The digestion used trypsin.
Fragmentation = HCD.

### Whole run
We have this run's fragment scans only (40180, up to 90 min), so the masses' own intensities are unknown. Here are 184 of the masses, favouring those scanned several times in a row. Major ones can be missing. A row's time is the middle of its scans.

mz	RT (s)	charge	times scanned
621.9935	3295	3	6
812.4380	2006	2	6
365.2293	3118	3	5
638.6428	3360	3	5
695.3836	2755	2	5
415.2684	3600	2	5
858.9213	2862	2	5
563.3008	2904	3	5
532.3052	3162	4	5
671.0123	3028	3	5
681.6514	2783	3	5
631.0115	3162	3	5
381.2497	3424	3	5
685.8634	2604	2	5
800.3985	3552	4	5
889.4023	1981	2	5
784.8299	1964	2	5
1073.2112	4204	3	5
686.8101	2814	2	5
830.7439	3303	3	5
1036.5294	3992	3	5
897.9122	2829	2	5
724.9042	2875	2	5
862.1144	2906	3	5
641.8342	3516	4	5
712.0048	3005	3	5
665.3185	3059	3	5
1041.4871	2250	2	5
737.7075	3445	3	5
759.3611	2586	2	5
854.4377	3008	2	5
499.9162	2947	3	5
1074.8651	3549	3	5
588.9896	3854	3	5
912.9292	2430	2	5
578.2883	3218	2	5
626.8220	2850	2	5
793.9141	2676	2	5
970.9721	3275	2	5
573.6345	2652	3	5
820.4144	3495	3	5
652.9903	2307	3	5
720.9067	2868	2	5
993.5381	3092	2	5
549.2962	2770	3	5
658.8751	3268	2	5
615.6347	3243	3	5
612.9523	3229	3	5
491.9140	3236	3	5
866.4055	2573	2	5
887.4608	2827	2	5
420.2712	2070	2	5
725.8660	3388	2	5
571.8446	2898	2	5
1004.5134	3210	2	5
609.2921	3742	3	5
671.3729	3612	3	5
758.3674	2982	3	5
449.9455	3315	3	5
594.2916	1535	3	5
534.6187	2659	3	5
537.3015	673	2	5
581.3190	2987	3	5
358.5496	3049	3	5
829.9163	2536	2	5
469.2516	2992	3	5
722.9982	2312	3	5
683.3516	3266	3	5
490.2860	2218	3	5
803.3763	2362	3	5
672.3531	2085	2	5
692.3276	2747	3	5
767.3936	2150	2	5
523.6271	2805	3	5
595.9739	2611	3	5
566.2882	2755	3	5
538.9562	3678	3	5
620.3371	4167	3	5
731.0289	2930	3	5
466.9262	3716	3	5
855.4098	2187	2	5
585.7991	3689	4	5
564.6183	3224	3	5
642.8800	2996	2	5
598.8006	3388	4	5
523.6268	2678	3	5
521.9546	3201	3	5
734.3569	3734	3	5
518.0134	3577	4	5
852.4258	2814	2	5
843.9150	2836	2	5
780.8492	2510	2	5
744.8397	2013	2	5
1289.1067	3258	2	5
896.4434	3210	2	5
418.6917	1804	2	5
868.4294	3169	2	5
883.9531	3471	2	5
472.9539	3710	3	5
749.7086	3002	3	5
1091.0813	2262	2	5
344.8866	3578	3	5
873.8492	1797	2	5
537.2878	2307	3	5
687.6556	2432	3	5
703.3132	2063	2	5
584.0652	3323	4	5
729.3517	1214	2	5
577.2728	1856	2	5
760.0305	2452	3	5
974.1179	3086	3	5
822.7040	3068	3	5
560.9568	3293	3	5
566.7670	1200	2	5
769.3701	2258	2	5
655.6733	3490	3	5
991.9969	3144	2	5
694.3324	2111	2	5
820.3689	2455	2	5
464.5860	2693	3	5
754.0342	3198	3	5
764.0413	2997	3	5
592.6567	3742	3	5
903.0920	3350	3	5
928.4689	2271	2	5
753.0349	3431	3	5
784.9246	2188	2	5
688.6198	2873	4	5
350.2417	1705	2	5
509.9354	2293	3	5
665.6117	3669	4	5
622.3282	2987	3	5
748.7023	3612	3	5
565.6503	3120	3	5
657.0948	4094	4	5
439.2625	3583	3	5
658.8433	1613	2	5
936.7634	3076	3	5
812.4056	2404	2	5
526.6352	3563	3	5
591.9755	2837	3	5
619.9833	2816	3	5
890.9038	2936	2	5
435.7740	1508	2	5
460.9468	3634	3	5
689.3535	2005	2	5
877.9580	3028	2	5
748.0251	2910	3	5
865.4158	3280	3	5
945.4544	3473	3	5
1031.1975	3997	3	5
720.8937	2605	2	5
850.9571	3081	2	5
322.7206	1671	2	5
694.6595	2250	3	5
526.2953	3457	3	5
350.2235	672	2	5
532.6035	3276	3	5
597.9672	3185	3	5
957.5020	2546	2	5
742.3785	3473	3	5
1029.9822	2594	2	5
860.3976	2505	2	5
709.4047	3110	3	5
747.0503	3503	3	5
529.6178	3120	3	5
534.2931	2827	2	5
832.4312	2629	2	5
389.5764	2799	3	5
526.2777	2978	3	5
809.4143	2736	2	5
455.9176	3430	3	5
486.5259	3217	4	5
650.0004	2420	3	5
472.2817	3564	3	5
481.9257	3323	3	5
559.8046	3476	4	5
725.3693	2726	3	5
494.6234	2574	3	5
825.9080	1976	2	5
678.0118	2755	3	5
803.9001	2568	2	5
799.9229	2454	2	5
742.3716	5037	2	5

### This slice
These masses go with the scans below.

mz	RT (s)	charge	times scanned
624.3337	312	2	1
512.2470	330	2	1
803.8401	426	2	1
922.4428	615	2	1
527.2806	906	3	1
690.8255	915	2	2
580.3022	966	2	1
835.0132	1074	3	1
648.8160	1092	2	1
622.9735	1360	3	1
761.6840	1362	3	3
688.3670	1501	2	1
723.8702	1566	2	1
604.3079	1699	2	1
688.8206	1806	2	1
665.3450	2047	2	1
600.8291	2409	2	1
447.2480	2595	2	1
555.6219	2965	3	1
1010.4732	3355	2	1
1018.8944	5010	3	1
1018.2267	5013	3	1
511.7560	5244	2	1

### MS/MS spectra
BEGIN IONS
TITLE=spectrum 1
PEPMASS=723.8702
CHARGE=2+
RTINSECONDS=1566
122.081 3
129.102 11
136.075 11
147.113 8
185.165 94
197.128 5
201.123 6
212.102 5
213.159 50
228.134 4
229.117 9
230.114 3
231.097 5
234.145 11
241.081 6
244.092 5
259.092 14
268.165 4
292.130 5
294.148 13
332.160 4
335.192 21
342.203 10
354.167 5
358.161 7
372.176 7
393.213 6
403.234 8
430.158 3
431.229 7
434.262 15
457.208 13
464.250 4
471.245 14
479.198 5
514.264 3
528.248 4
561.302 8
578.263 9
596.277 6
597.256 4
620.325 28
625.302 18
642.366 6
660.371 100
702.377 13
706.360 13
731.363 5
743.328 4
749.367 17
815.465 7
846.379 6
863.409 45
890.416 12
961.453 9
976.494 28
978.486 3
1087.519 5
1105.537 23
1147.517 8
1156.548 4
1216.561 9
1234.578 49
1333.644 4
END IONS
Matches:
1) LVEELNEGEVTSK (0.99)
Peak labels: y1-H2O 129.102, y1 147.113, a2 185.165, internal VT 201.123, b2 213.159, internal LN 228.134, internal VE 229.117, internal EE-CO 231.097, y2 234.145, internal EE-H2O 241.081, internal NE 244.092, internal EE 259.092, y3 335.192, b3 342.203, internal EEL-H2O 354.167, internal VEE 358.161, internal EEL 372.176, internal NEGE 430.158, y4 434.262, b4 471.245, y6 620.325, y7-H2O 731.363, y7 749.367, y8-NH3 846.379, y8 863.409, y9 976.494, y10-H2O 1087.519, y10 1105.537, y11-H2O 1216.561, y11 1234.578, y12 1333.644

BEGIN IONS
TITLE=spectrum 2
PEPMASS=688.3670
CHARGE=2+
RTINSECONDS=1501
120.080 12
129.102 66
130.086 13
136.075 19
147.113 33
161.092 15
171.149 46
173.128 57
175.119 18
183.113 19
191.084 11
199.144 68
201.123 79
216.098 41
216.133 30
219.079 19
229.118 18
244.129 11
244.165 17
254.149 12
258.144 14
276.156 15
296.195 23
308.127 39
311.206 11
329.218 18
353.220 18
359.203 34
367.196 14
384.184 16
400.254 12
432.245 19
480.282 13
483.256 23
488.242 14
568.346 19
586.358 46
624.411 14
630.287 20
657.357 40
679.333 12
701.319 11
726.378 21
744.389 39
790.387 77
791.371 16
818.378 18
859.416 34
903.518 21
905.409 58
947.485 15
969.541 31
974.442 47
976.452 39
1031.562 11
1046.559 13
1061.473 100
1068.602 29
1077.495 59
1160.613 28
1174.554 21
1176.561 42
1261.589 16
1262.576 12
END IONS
Matches:
1) SKLASVPTGGAVM(ox)AA (0.99)
Peak labels: y2 161.092, b2 216.133, y3-CH4SO 244.129, y3 308.127, b3-H2O 311.206, b3 329.218, b4 400.254, b6-H2O 568.346, b6 586.358, y9-CH4SO 726.378, y9 790.387, b11 969.541, b12 1068.602, y13 1160.613

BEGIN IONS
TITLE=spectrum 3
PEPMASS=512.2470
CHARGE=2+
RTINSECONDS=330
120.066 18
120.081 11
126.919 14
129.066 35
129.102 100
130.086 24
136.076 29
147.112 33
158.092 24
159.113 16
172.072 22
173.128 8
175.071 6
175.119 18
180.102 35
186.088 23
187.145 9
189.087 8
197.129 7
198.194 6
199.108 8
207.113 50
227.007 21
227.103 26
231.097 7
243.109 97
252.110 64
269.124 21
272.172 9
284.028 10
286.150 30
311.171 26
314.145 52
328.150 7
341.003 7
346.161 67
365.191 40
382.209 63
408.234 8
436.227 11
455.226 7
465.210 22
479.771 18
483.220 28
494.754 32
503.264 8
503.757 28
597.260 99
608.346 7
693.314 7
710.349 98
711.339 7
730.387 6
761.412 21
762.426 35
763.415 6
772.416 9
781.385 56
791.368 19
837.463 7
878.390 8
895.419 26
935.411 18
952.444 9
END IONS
Matches:
1) AGNAINHPET (0.90)
2) AGNALNHPET (0.10)
I/L variants: identical fragment masses.
Peak labels (best match): y1 120.066, b2 129.066, y2-H2O 231.097, b3 243.109, a4 286.150, b4 314.145, y3-H2O 328.150, y3 346.161, internal INH 365.191, internal AINH 436.227, y4-H2O 465.210, y4 483.220, y5 597.260, y6-NH3 693.314, y6 710.349, y7 781.385, y8-NH3 878.390, y8 895.419, y9-NH3 935.411, y9 952.444

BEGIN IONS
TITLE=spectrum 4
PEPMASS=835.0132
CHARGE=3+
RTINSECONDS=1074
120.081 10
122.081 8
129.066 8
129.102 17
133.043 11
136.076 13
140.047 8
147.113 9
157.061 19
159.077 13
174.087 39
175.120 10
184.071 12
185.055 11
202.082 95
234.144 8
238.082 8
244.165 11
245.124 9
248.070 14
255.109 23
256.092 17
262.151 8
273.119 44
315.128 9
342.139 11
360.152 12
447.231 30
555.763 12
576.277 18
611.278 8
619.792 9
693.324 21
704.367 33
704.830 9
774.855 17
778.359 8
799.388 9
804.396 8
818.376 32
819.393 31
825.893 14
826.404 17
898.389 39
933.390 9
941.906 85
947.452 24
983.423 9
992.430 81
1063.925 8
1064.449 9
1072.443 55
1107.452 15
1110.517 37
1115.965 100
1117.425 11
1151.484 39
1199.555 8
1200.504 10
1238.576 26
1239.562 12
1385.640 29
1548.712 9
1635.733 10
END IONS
Matches:
1) NSASC(cam)TSC(cam)SYFQYQDKEGQSR (0.99)
Peak labels: Imm-F 120.081, Imm-C(cam) 133.043, Imm-Y 136.076, internal SA 159.077, a2 174.087, y1 175.120, b2-H2O 184.071, b2-NH3 185.055, b2 202.082, a3 245.124, internal SC(cam) 248.070, b3-H2O 255.109, b3-NH3 256.092, y2 262.151, b3 273.119, internal EGQ 315.128, b4-H2O 342.139, b4 360.152, y4 447.231, y9 2+ 555.763, y5 576.277, y10-NH3 2+ 611.278, y10 2+ 619.792, y11 2+ 693.324, y6 704.367, y12 2+ 774.855, y13 2+ 818.376, y7 819.393, y14 2+ 898.389, y15-NH3 2+ 933.390, y15 2+ 941.906, y8 947.452, y16-H2O 2+ 983.423, y16 2+ 992.430, y17-NH3 2+ 1063.925, y17 2+ 1072.443, y18-NH3 2+ 1107.452, y9 1110.517, y18 2+ 1115.965, y19 2+ 1151.484, y10 1238.576, y11 1385.640, y12 1548.712, y13 1635.733

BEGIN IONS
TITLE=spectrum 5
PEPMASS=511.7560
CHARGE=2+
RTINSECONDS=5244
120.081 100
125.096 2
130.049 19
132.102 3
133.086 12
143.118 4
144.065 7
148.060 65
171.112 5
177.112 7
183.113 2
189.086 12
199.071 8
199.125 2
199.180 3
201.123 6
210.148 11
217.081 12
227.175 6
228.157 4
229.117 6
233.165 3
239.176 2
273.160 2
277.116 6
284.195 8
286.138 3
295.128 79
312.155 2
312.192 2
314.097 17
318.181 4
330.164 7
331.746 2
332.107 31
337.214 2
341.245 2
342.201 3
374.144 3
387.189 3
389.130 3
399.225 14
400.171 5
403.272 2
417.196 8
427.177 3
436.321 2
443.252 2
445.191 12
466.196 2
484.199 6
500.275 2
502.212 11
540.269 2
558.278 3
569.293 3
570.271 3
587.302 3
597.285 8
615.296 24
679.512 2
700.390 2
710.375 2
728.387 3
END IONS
Matches:
1) DTDILGIFE (0.99)
Peak labels: Imm-F 120.081, y1-H2O 130.049, internal LG-CO 143.118, y1 148.060, internal LG 171.112, a2 189.086, b2-H2O 199.071, internal IL-CO 199.180, internal DI-CO 201.123, b2 217.081, internal IL 227.175, internal DI 229.117, y2-H2O 277.116, internal ILG 284.195, y2 295.128, internal TDI-H2O 312.155, b3-H2O 314.097, internal GIF 318.181, internal TDI 330.164, b3 332.107, internal DIL 342.201, internal DILG 399.225, a4 417.196, b4-H2O 427.177, b4 445.191, b5-H2O 540.269, b5 558.278, a6 587.302, b6-H2O 597.285, b6 615.296, a7 700.390, b7-H2O 710.375, b7 728.387

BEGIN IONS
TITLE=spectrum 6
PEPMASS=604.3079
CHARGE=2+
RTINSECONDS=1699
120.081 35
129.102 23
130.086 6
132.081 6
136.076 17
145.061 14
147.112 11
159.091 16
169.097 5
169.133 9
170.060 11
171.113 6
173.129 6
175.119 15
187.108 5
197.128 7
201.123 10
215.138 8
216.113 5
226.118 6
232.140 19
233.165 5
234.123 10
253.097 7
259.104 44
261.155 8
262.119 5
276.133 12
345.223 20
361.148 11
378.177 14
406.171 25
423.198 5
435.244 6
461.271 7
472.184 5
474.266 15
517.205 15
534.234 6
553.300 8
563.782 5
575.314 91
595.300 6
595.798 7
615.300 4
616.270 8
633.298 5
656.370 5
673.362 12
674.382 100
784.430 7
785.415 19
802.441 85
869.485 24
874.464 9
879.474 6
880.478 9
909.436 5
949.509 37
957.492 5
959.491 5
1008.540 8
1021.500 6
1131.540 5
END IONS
Matches:
1) SGNFQVTELGR (0.99)
Peak labels: Imm-F 120.081, b2 145.061, internal LG 171.113, internal VT-CO 173.129, y1 175.119, internal VT 201.123, y2 232.140, internal NF-CO 234.123, b3 259.104, internal NF 262.119, internal FQ 276.133, y3 345.223, a4 378.177, b4 406.171, y4 474.266, b5-NH3 517.205, b5 534.234, y5 575.314, parent-H2O 2+ 595.300, parent-NH3 2+ 595.798, b6-NH3 616.270, b6 633.298, y6-H2O 656.370, y6 674.382, y7-H2O 784.430, y7-NH3 785.415, y7 802.441, y8 949.509

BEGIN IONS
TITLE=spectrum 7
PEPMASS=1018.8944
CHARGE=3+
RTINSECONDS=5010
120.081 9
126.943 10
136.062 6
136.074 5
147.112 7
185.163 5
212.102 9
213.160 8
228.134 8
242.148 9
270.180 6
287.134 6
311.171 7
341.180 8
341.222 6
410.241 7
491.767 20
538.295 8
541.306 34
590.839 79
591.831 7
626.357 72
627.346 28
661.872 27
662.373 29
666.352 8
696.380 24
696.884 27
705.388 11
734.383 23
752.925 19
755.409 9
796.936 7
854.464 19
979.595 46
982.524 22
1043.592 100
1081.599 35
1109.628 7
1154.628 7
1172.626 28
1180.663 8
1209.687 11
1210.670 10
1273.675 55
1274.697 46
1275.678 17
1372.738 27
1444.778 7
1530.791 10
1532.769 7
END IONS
Matches:
1) VIGAASQGAVGAVVAASLSAVTEPLVNNM(ox)LVK via the M+2 peak (0.99)
Peak labels: y1 147.112, a2 185.163, b2 213.160, internal GAV 228.134, internal IGA 242.148, b3 270.180, internal ASQ 287.134, b4 341.222, internal PLVNN 538.295, b7 627.346, b8-H2O 666.352, y6 734.383, b9 755.409, b10 854.464, b12 982.524, y9 1043.592, b13 1081.599, y10-H2O 1154.628, y10 1172.626, b14 1180.663, y11 1273.675, y12 1372.738, y14 1530.791

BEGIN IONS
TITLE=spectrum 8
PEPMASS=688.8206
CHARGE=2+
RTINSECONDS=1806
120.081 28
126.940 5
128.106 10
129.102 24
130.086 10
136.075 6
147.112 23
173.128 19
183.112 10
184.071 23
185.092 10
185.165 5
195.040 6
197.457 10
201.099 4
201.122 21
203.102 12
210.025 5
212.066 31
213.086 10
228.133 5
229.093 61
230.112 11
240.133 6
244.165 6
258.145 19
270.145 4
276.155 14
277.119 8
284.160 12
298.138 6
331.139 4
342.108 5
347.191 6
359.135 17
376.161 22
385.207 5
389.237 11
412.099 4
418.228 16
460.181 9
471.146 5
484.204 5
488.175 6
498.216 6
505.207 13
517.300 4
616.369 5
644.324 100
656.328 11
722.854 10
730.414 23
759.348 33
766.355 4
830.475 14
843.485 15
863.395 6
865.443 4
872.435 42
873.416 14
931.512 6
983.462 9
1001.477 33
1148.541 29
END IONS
Matches:
1) NNFEIDPEAAEK (0.99)
Peak labels: Imm-F 120.081, y1-H2O 129.102, y1-NH3 130.086, y1 147.112, internal DP-CO 185.092, a2 201.099, b2-NH3 212.066, internal DP 213.086, b2 229.093, y2-H2O 258.145, y2 276.155, internal FE 277.119, internal PEA 298.138, y3 347.191, b3-NH3 359.135, b3 376.161, y4 418.228, b4-NH3 488.175, internal PEAAE 498.216, b4 505.207, y6 644.324, y7 759.348, y8 872.435, y9-H2O 983.462, y9 1001.477, y10 1148.541

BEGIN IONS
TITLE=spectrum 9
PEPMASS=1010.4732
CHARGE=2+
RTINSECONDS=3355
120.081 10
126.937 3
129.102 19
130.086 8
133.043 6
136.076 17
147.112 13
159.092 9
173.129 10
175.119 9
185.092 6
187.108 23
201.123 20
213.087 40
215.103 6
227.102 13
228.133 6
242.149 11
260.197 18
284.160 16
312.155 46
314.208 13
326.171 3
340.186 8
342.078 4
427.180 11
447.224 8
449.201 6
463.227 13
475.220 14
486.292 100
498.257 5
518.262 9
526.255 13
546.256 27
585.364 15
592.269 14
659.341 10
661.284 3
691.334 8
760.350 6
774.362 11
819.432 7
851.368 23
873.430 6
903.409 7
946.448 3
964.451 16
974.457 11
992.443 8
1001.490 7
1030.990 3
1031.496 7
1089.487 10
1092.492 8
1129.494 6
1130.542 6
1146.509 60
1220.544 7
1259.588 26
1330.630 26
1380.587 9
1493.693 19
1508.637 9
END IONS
Matches:
1) DVPDVYAIGDC(cam)NDVPEIK via the M+1 peak (0.99)
Peak labels: y1-H2O 129.102, y1-NH3 130.086, Imm-C(cam) 133.043, Imm-Y 136.076, y1 147.112, internal PD-CO 185.092, a2 187.108, internal PD 213.087, b2 215.103, internal PE 227.102, internal AIG 242.149, y2 260.197, a3 284.160, b3 312.155, internal VPE 326.171, internal PEI 340.186, b4 427.180, internal DVYA 449.201, internal PDVY 475.220, y4 486.292, a5 498.257, b5 526.255, internal PDVYA 546.256, y5 585.364, internal PDVYAI 659.341, b7 760.350, b8 873.430, y8 974.457, y9 1089.487, y10-NH3 1129.494, y10 1146.509, y11 1259.588, y12 1330.630, y13 1493.693

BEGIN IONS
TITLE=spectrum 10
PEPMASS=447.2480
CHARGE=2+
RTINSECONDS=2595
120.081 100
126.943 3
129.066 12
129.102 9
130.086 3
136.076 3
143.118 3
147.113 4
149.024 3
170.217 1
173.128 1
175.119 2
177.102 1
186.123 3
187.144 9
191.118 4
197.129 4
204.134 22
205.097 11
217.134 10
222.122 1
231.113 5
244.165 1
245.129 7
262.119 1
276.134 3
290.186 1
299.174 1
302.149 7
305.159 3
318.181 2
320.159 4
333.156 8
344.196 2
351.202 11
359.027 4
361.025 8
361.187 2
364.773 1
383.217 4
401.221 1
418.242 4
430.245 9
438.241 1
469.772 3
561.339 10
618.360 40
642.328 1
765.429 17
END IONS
Matches:
1) GAFGLPFGK (0.70)
2) GAFGIPFGK (0.30)
I/L variants: identical fragment masses.
Peak labels (best match): Imm-F 120.081, b2 129.066, y1-H2O 129.102, y1-NH3 130.086, y1 147.113, internal FG-CO 177.102, y2-H2O 186.123, y2 204.134, internal FG 205.097, internal PF-CO 217.134, internal PF 245.129, b3 276.134, internal PFG 302.149, a4 305.159, internal FGL 318.181, b4 333.156, y3 351.202, y7 2+ 383.217, y4-H2O 430.245, parent-H2O 2+ 438.241, y5 561.339, y6 618.360, y7 765.429

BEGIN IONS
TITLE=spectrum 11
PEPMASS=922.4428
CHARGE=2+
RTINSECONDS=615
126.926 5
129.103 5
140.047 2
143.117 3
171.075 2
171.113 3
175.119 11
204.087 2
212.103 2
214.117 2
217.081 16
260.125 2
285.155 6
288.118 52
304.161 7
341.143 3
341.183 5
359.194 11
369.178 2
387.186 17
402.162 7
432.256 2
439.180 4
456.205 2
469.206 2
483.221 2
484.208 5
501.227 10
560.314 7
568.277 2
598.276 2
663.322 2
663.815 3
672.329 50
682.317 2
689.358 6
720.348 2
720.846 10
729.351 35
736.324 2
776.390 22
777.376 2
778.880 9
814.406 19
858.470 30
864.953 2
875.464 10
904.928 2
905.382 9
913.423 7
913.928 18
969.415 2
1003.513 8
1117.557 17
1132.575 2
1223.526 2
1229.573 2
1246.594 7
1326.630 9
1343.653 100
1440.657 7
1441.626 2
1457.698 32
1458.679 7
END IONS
Matches:
1) TDAVNPENQVSEQKER (0.99)
Peak labels: internal AV-CO 143.117, internal AV 171.113, y1 175.119, internal NP 212.103, internal VN 214.117, b2 217.081, a3 260.125, internal AVN 285.155, b3 288.118, y2 304.161, internal NPE 341.143, a4 359.194, b4-H2O 369.178, b4 387.186, y3 432.256, internal PENQ 469.206, b5-H2O 483.221, b5-NH3 484.208, b5 501.227, y4 560.314, b6 598.276, y11-H2O 2+ 663.322, y11-NH3 2+ 663.815, y11 2+ 672.329, y5 689.358, y12-H2O 2+ 720.348, y12-NH3 2+ 720.846, y12 2+ 729.351, y6 776.390, y13 2+ 778.880, y14 2+ 814.406, y7 875.464, parent-NH3 2+ 913.928, b9 969.415, y8 1003.513, y9 1117.557, y10-NH3 1229.573, y10 1246.594, y11-NH3 1326.630, y11 1343.653, y12-NH3 1440.657, y12 1457.698

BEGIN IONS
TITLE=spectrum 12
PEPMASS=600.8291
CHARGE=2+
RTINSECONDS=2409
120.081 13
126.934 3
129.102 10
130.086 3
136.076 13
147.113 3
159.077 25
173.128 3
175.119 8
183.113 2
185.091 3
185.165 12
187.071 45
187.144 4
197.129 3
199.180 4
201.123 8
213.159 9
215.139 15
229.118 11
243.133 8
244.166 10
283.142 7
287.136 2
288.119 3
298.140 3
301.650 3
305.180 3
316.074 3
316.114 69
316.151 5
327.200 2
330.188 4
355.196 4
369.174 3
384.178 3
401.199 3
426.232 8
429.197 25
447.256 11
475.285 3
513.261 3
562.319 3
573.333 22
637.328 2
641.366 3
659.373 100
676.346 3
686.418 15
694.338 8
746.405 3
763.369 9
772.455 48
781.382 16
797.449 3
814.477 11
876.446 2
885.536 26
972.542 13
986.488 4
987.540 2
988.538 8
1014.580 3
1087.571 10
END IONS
Matches:
1) DAEILPSGLASK (0.98)
Peak labels: y1-H2O 129.102, y1-NH3 130.086, y1 147.113, a2 159.077, internal PS 185.091, b2 187.071, internal EI-CO 215.139, internal EI 243.133, a3 288.119, y3 305.180, b3 316.114, y7 2+ 330.188, internal LPSG 355.196, a4 401.199, internal PSGLA 426.232, b4 429.197, y5 475.285, y6 562.319, y7-H2O 641.366, y7 659.373, y8 772.455, y9 885.536, y10 1014.580

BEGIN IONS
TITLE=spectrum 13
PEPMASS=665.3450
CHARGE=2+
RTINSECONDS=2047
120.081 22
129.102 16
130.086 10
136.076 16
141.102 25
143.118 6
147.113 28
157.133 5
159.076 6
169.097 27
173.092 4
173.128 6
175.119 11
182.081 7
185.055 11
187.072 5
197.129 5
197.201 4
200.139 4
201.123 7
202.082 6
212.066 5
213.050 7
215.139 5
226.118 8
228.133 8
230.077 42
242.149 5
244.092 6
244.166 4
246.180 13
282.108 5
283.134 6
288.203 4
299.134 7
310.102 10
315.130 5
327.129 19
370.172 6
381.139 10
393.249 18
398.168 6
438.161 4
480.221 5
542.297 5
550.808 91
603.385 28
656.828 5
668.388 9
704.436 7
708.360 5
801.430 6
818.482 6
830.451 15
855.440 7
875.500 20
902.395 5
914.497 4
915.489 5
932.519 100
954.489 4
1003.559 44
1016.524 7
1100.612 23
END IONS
Matches:
1) DNPAGGNTPIFVK (0.99)
Peak labels: Imm-F 120.081, y1-H2O 129.102, y1-NH3 130.086, internal PA-CO 141.102, y1 147.113, internal PA 169.097, a2 202.082, b2-H2O 212.066, b2-NH3 213.050, internal PAG 226.118, b2 230.077, y2 246.180, a3 299.134, b3-NH3 310.102, b3 327.129, a4 370.172, b4-NH3 381.139, y3 393.249, b4 398.168, b5-NH3 438.161, y11-NH3 2+ 542.297, y11 2+ 550.808, y5 603.385, parent-NH3 2+ 656.828, y6 704.436, y7 818.482, y8 875.500, y9-H2O 914.497, y9-NH3 915.489, y9 932.519, y10 1003.559, y11 1100.612

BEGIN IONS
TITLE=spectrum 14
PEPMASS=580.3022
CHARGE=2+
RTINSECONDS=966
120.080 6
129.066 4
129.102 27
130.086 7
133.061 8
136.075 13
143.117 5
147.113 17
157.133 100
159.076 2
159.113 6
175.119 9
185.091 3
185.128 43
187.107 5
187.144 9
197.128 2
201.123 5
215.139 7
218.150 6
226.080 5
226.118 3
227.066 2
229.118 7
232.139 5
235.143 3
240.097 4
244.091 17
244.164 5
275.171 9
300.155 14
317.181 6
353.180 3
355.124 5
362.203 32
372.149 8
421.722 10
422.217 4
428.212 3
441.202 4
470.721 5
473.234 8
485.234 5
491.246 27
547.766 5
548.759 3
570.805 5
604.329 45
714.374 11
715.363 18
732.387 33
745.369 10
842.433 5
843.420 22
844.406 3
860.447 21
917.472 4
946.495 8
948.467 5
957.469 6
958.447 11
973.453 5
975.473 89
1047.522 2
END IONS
Matches:
1) ALDQQLESGAK (0.99)
Peak labels: internal GA 129.066, y1-H2O 129.102, y1-NH3 130.086, y1 147.113, a2 157.133, b2 185.128, y2-NH3 201.123, y2 218.150, internal LD 229.118, internal DQ 244.091, y3 275.171, b3 300.155, y4 362.203, internal DQQ 372.149, y8-H2O 2+ 421.722, y8-NH3 2+ 422.217, b4 428.212, y5-H2O 473.234, internal LDQQ 485.234, y5 491.246, y6 604.329, y7-H2O 714.374, y7-NH3 715.363, y7 732.387, y8-H2O 842.433, y8-NH3 843.420, y8 860.447, y9-H2O 957.469, y9-NH3 958.447, y9 975.473

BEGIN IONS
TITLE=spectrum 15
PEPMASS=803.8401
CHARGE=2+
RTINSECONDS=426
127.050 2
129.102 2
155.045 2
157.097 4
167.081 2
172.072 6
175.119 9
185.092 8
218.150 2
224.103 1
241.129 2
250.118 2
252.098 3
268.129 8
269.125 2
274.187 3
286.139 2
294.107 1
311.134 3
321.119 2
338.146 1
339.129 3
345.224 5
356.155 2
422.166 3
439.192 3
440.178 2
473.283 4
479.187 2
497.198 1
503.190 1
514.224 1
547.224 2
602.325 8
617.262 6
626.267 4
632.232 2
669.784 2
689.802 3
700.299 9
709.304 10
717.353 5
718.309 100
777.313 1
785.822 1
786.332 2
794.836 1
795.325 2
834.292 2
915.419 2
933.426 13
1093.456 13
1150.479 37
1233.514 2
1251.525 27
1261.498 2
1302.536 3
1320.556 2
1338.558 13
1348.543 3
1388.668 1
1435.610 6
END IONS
Matches:
1) GNPSTGC(cam)ESDEQAVR (0.99)
Peak labels: b2-NH3 155.045, internal PS-CO 157.097, internal PS-H2O 167.081, b2 172.072, y1 175.119, internal PS 185.092, a3 241.129, b3-NH3 252.098, internal PST-H2O 268.129, b3 269.125, y2 274.187, internal PST 286.139, b4-H2O 338.146, b4-NH3 339.129, y3 345.224, b4 356.155, b5-H2O 439.192, b5-NH3 440.178, y4 473.283, b6-NH3 497.198, internal PSTGC(cam) 503.190, b6 514.224, y5 602.325, y11-H2O 2+ 617.262, y11 2+ 626.267, internal PSTGC(cam)E 632.232, y12 2+ 669.784, y13-H2O 2+ 709.304, y6 717.353, y13 2+ 718.309, parent-H2O 2+ 794.836, parent-NH3 2+ 795.325, y8-H2O 915.419, y8 933.426, y9 1093.456, y10 1150.479, y11-H2O 1233.514, y11 1251.525, y12-H2O 1320.556, y12 1338.558, y13 1435.610

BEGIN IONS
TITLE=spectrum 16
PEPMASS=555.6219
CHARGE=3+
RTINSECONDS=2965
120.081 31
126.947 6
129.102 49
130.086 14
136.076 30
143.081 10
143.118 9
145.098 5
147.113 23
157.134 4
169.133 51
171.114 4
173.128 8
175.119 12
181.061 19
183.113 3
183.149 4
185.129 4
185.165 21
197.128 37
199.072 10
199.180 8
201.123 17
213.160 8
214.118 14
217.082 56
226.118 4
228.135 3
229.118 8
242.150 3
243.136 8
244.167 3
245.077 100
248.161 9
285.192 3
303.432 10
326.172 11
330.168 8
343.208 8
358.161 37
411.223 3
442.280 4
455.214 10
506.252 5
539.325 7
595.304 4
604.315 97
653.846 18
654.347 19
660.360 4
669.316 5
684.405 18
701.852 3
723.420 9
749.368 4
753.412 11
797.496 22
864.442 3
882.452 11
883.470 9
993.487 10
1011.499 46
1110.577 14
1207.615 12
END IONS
Matches: no reliable match

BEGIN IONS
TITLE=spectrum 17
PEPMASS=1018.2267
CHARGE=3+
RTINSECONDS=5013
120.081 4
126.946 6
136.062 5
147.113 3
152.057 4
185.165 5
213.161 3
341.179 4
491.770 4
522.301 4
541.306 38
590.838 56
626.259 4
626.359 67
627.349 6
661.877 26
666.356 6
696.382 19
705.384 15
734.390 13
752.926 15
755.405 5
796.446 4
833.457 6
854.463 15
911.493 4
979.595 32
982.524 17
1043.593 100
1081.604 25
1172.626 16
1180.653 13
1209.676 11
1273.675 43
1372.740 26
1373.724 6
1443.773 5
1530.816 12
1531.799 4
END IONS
Matches:
1) VIGAASQGAVGAVVAASLSAVTEPLVNNM(ox)LVK (0.99)
Peak labels: y1 147.113, a2 185.165, b2 213.161, y9 2+ 522.301, b7 627.349, b8-H2O 666.356, y6 734.390, b9 755.405, y7 833.457, b10 854.463, b11 911.493, y9-CH4SO 979.595, b12 982.524, y9 1043.593, b13 1081.604, y10 1172.626, b14 1180.653, y11-CH4SO 1209.676, y11 1273.675, y12 1372.740, y13 1443.773, y14 1530.816

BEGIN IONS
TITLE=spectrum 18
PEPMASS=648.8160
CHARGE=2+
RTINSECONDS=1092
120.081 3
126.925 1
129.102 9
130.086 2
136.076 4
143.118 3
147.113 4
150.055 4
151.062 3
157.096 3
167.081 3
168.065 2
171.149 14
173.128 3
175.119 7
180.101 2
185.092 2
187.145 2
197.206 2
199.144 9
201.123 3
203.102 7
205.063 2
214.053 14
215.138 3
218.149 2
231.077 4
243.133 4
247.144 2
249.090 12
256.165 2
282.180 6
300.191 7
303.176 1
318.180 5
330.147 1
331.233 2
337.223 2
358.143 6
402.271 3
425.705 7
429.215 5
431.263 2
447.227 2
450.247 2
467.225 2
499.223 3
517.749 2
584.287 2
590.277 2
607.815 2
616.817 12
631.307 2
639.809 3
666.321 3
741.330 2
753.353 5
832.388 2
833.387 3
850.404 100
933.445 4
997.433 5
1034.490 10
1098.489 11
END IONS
Matches:
1) VVTM(ox)PSSEFQR (0.99)
Peak labels: Imm-F 120.081, internal PS-CO 157.096, internal PS-H2O 167.081, a2 171.149, internal VT-CO 173.128, y1 175.119, internal PS 185.092, b2 199.144, internal VT 201.123, internal TM(ox)-H2O 231.077, internal TM(ox) 249.090, b3-H2O 282.180, b3 300.191, y2 303.176, y7 2+ 425.705, b4-H2O 429.215, b4 447.227, y3 450.247, y8-CH4SO 2+ 467.225, y8 2+ 499.223, y10-H2O 2+ 590.277, parent-CH4SO 2+ 616.817, b6 631.307, parent-H2O 2+ 639.809, y5 666.321, y6 753.353, y7-H2O 832.388, y7-NH3 833.387, y7 850.404, y8-CH4SO 933.445, y8 997.433, y9-CH4SO 1034.490, y9 1098.489

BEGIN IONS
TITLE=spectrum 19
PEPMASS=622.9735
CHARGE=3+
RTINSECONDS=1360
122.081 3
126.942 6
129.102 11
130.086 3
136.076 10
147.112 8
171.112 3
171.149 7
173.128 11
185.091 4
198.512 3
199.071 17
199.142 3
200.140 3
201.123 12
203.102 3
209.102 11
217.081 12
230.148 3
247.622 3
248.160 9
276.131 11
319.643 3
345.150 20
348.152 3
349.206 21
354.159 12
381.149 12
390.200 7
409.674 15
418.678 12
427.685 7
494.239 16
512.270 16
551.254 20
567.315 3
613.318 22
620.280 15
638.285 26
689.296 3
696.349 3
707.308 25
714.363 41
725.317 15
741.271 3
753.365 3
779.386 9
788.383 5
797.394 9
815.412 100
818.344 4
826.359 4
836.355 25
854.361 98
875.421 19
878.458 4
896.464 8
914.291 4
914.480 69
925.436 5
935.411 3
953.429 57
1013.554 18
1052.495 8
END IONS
Matches:
1) HAGDIGSSEVVTTTYTTK (0.99)
Peak labels: y1-H2O 129.102, y1-NH3 130.086, Imm-Y 136.076, y1 147.112, internal IG 171.112, internal VV-CO 171.149, internal VT-CO 173.128, internal TT-H2O 185.091, internal SE-H2O 199.071, internal VV 199.142, internal VT 201.123, internal TT 203.102, b2 209.102, internal SE 217.081, y2-H2O 230.148, b5 2+ 247.622, y2 248.160, b6 2+ 276.131, b7 2+ 319.643, y3 349.206, b8-H2O 2+ 354.159, b4 381.149, b9-H2O 2+ 418.678, b9 2+ 427.685, b5 494.239, y4 512.270, b6 551.254, y5 613.318, b7-H2O 620.280, b7 638.285, y6-H2O 696.349, b8-H2O 707.308, y6 714.363, b8 725.317, y7-H2O 797.394, y7 815.412, b9-H2O 836.355, b9 854.361, y8-H2O 896.464, y8 914.480, a10 925.436, b10-H2O 935.411, b10 953.429, y9 1013.554, b11 1052.495

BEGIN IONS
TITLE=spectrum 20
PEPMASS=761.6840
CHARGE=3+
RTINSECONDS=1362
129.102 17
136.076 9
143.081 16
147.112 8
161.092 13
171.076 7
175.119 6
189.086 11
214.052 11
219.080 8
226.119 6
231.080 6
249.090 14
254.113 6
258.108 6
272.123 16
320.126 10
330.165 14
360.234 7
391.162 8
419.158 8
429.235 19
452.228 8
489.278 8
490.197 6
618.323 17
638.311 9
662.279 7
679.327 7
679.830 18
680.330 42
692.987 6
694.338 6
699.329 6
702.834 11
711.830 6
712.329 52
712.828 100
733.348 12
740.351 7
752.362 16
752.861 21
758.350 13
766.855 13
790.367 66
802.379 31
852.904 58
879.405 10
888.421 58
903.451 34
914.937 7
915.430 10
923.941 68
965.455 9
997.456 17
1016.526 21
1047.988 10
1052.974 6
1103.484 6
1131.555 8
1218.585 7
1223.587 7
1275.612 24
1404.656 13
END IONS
Matches:
1) TSTM(ox)AATAQEGSDLLGDEERGK (0.99)
Peak labels: y1-H2O 129.102, internal AA 143.081, y1 147.112, a2 161.092, b2-H2O 171.076, b2 189.086, internal M(ox)A 219.080, internal TM(ox)-H2O 231.080, internal TM(ox) 249.090, internal QE 258.108, b3-H2O 272.123, internal TM(ox)A 320.126, y3 360.234, internal TM(ox)AA 391.162, b4-H2O 419.158, internal SDLL 429.235, y8 2+ 452.228, y4 489.278, b5-H2O 490.197, y5 618.323, y12 2+ 638.311, b7-H2O 662.279, y13 2+ 702.834, y6 733.348, parent-CH4SO 3+ 740.351, y14-NH3 2+ 758.350, y14 2+ 766.855, y7 790.367, y15 2+ 802.379, y16 2+ 852.904, y17 2+ 888.421, y8 903.451, y18-H2O 2+ 914.937, y18-NH3 2+ 915.430, y18 2+ 923.941, y19-CH4SO 2+ 965.455, y19 2+ 997.456, y9 1016.526, y20 2+ 1047.988, y10 1131.555, y11 1218.585, y12 1275.612, y13 1404.656

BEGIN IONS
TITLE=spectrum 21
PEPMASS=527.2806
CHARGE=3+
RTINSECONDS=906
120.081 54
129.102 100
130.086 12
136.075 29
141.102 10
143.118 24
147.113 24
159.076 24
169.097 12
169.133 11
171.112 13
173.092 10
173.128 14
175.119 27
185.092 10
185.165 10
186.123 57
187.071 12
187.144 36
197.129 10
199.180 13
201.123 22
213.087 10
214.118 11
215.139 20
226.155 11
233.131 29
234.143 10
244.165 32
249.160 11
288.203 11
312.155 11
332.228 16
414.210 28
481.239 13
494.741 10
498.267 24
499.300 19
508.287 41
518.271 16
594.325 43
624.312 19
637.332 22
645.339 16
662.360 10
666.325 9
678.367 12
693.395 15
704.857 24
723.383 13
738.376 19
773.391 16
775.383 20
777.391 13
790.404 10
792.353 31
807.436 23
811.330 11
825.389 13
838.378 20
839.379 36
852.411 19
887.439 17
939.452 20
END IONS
Matches:
1) KPTGNFQNVFDGKK (0.99)
Peak labels: Imm-F 120.081, y1-H2O 129.102, y1-NH3 130.086, y1 147.113, b2 226.155, y3 332.228, b5-NH3 481.239, b5 498.267, y5 594.325, b6 645.339, y6 693.395, b7 773.391, y7-NH3 790.404, y7 807.436, b8 887.439

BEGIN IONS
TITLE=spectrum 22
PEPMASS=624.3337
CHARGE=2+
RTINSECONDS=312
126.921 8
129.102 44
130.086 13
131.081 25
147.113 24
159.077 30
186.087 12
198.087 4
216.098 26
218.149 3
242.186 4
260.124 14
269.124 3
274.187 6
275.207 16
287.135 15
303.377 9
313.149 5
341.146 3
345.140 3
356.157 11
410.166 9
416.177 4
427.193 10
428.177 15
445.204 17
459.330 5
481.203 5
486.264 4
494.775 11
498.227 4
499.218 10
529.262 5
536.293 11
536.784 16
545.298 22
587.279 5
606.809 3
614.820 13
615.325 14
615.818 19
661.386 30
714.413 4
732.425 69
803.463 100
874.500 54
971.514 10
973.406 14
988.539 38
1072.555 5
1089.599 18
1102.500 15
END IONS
Matches:
1) SATNAAASDALKK (0.99)
Peak labels: y1-H2O 129.102, y1-NH3 130.086, a2 131.081, y1 147.113, b2 159.077, internal NA 186.087, internal TN-H2O 198.087, internal TN 216.098, internal LK 242.186, b3 260.124, internal ATN-H2O 269.124, y2 275.207, internal ATN 287.135, internal AASD 345.140, b4-H2O 356.157, b5-H2O 427.193, b5-NH3 428.177, b5 445.204, y4 459.330, y10-NH3 2+ 486.264, y10 2+ 494.775, b6-H2O 498.227, b6-NH3 499.218, y11-H2O 2+ 536.293, y11-NH3 2+ 536.784, y11 2+ 545.298, b7 587.279, parent-H2O 2+ 615.325, parent-NH3 2+ 615.818, y6 661.386, y7-H2O 714.413, y7 732.425, y8 803.463, y9 874.500, y10-NH3 971.514, y10 988.539, y11-NH3 1072.555, y11 1089.599

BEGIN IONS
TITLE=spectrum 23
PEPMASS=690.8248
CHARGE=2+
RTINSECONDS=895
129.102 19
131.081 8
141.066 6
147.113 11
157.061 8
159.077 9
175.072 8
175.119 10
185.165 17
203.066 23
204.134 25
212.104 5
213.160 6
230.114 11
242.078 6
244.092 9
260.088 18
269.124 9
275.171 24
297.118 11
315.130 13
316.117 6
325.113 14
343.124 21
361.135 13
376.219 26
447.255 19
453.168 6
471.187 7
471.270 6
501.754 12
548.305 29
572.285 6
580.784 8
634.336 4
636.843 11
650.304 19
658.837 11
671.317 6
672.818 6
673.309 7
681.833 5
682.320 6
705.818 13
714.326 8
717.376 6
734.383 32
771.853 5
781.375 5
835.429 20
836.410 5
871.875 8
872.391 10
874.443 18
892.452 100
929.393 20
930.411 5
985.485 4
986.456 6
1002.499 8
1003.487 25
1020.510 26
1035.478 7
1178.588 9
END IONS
Matches:
1) SDGTQGTWTATAGK (0.99)
Peak labels: y1-H2O 129.102, internal GT-CO 131.081, internal GT-H2O 141.066, y1 147.113, internal GT 159.077, a2 175.072, b2 203.066, y2 204.134, internal TQ-H2O 212.104, internal TQ 230.114, b3-H2O 242.078, b3 260.088, y3 275.171, b4-H2O 343.124, b4 361.135, y4 376.219, y5 447.255, b5-H2O 471.187, y10-H2O 2+ 501.754, y6 548.305, y12-H2O 2+ 580.784, y7 734.383, y8 835.429, y9-H2O 874.443, y9 892.452, y10-H2O 1002.499, y10-NH3 1003.487, y10 1020.510, y12 1178.588

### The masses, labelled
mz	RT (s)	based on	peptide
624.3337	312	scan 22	SATNAAASDALKK
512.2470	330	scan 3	AGNAINHPET
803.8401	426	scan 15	GNPSTGC(cam)ESDEQAVR
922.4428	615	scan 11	TDAVNPENQVSEQKER
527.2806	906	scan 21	KPTGNFQNVFDGKK
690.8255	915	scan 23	SDGTQGTWTATAGK
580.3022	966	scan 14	ALDQQLESGAK
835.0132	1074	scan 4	NSASC(cam)TSC(cam)SYFQYQDKEGQSR
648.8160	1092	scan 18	VVTM(ox)PSSEFQR
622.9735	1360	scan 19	HAGDIGSSEVVTTTYTTK
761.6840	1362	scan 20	TSTM(ox)AATAQEGSDLLGDEERGK
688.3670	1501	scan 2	SKLASVPTGGAVM(ox)AA
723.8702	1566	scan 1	LVEELNEGEVTSK
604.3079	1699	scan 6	SGNFQVTELGR
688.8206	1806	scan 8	NNFEIDPEAAEK
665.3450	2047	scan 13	DNPAGGNTPIFVK
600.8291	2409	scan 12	DAEILPSGLASK
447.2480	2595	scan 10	GAFGLPFGK (I or L uncertain)
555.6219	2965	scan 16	unassigned
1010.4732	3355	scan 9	DVPDVYAIGDC(cam)NDVPEIK via the M+1 peak
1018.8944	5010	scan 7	VIGAASQGAVGAVVAASLSAVTEPLVNNM(ox)LVK via the M+2 peak
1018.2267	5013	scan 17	VIGAASQGAVGAVVAASLSAVTEPLVNNM(ox)LVK
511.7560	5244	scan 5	DTDILGIFE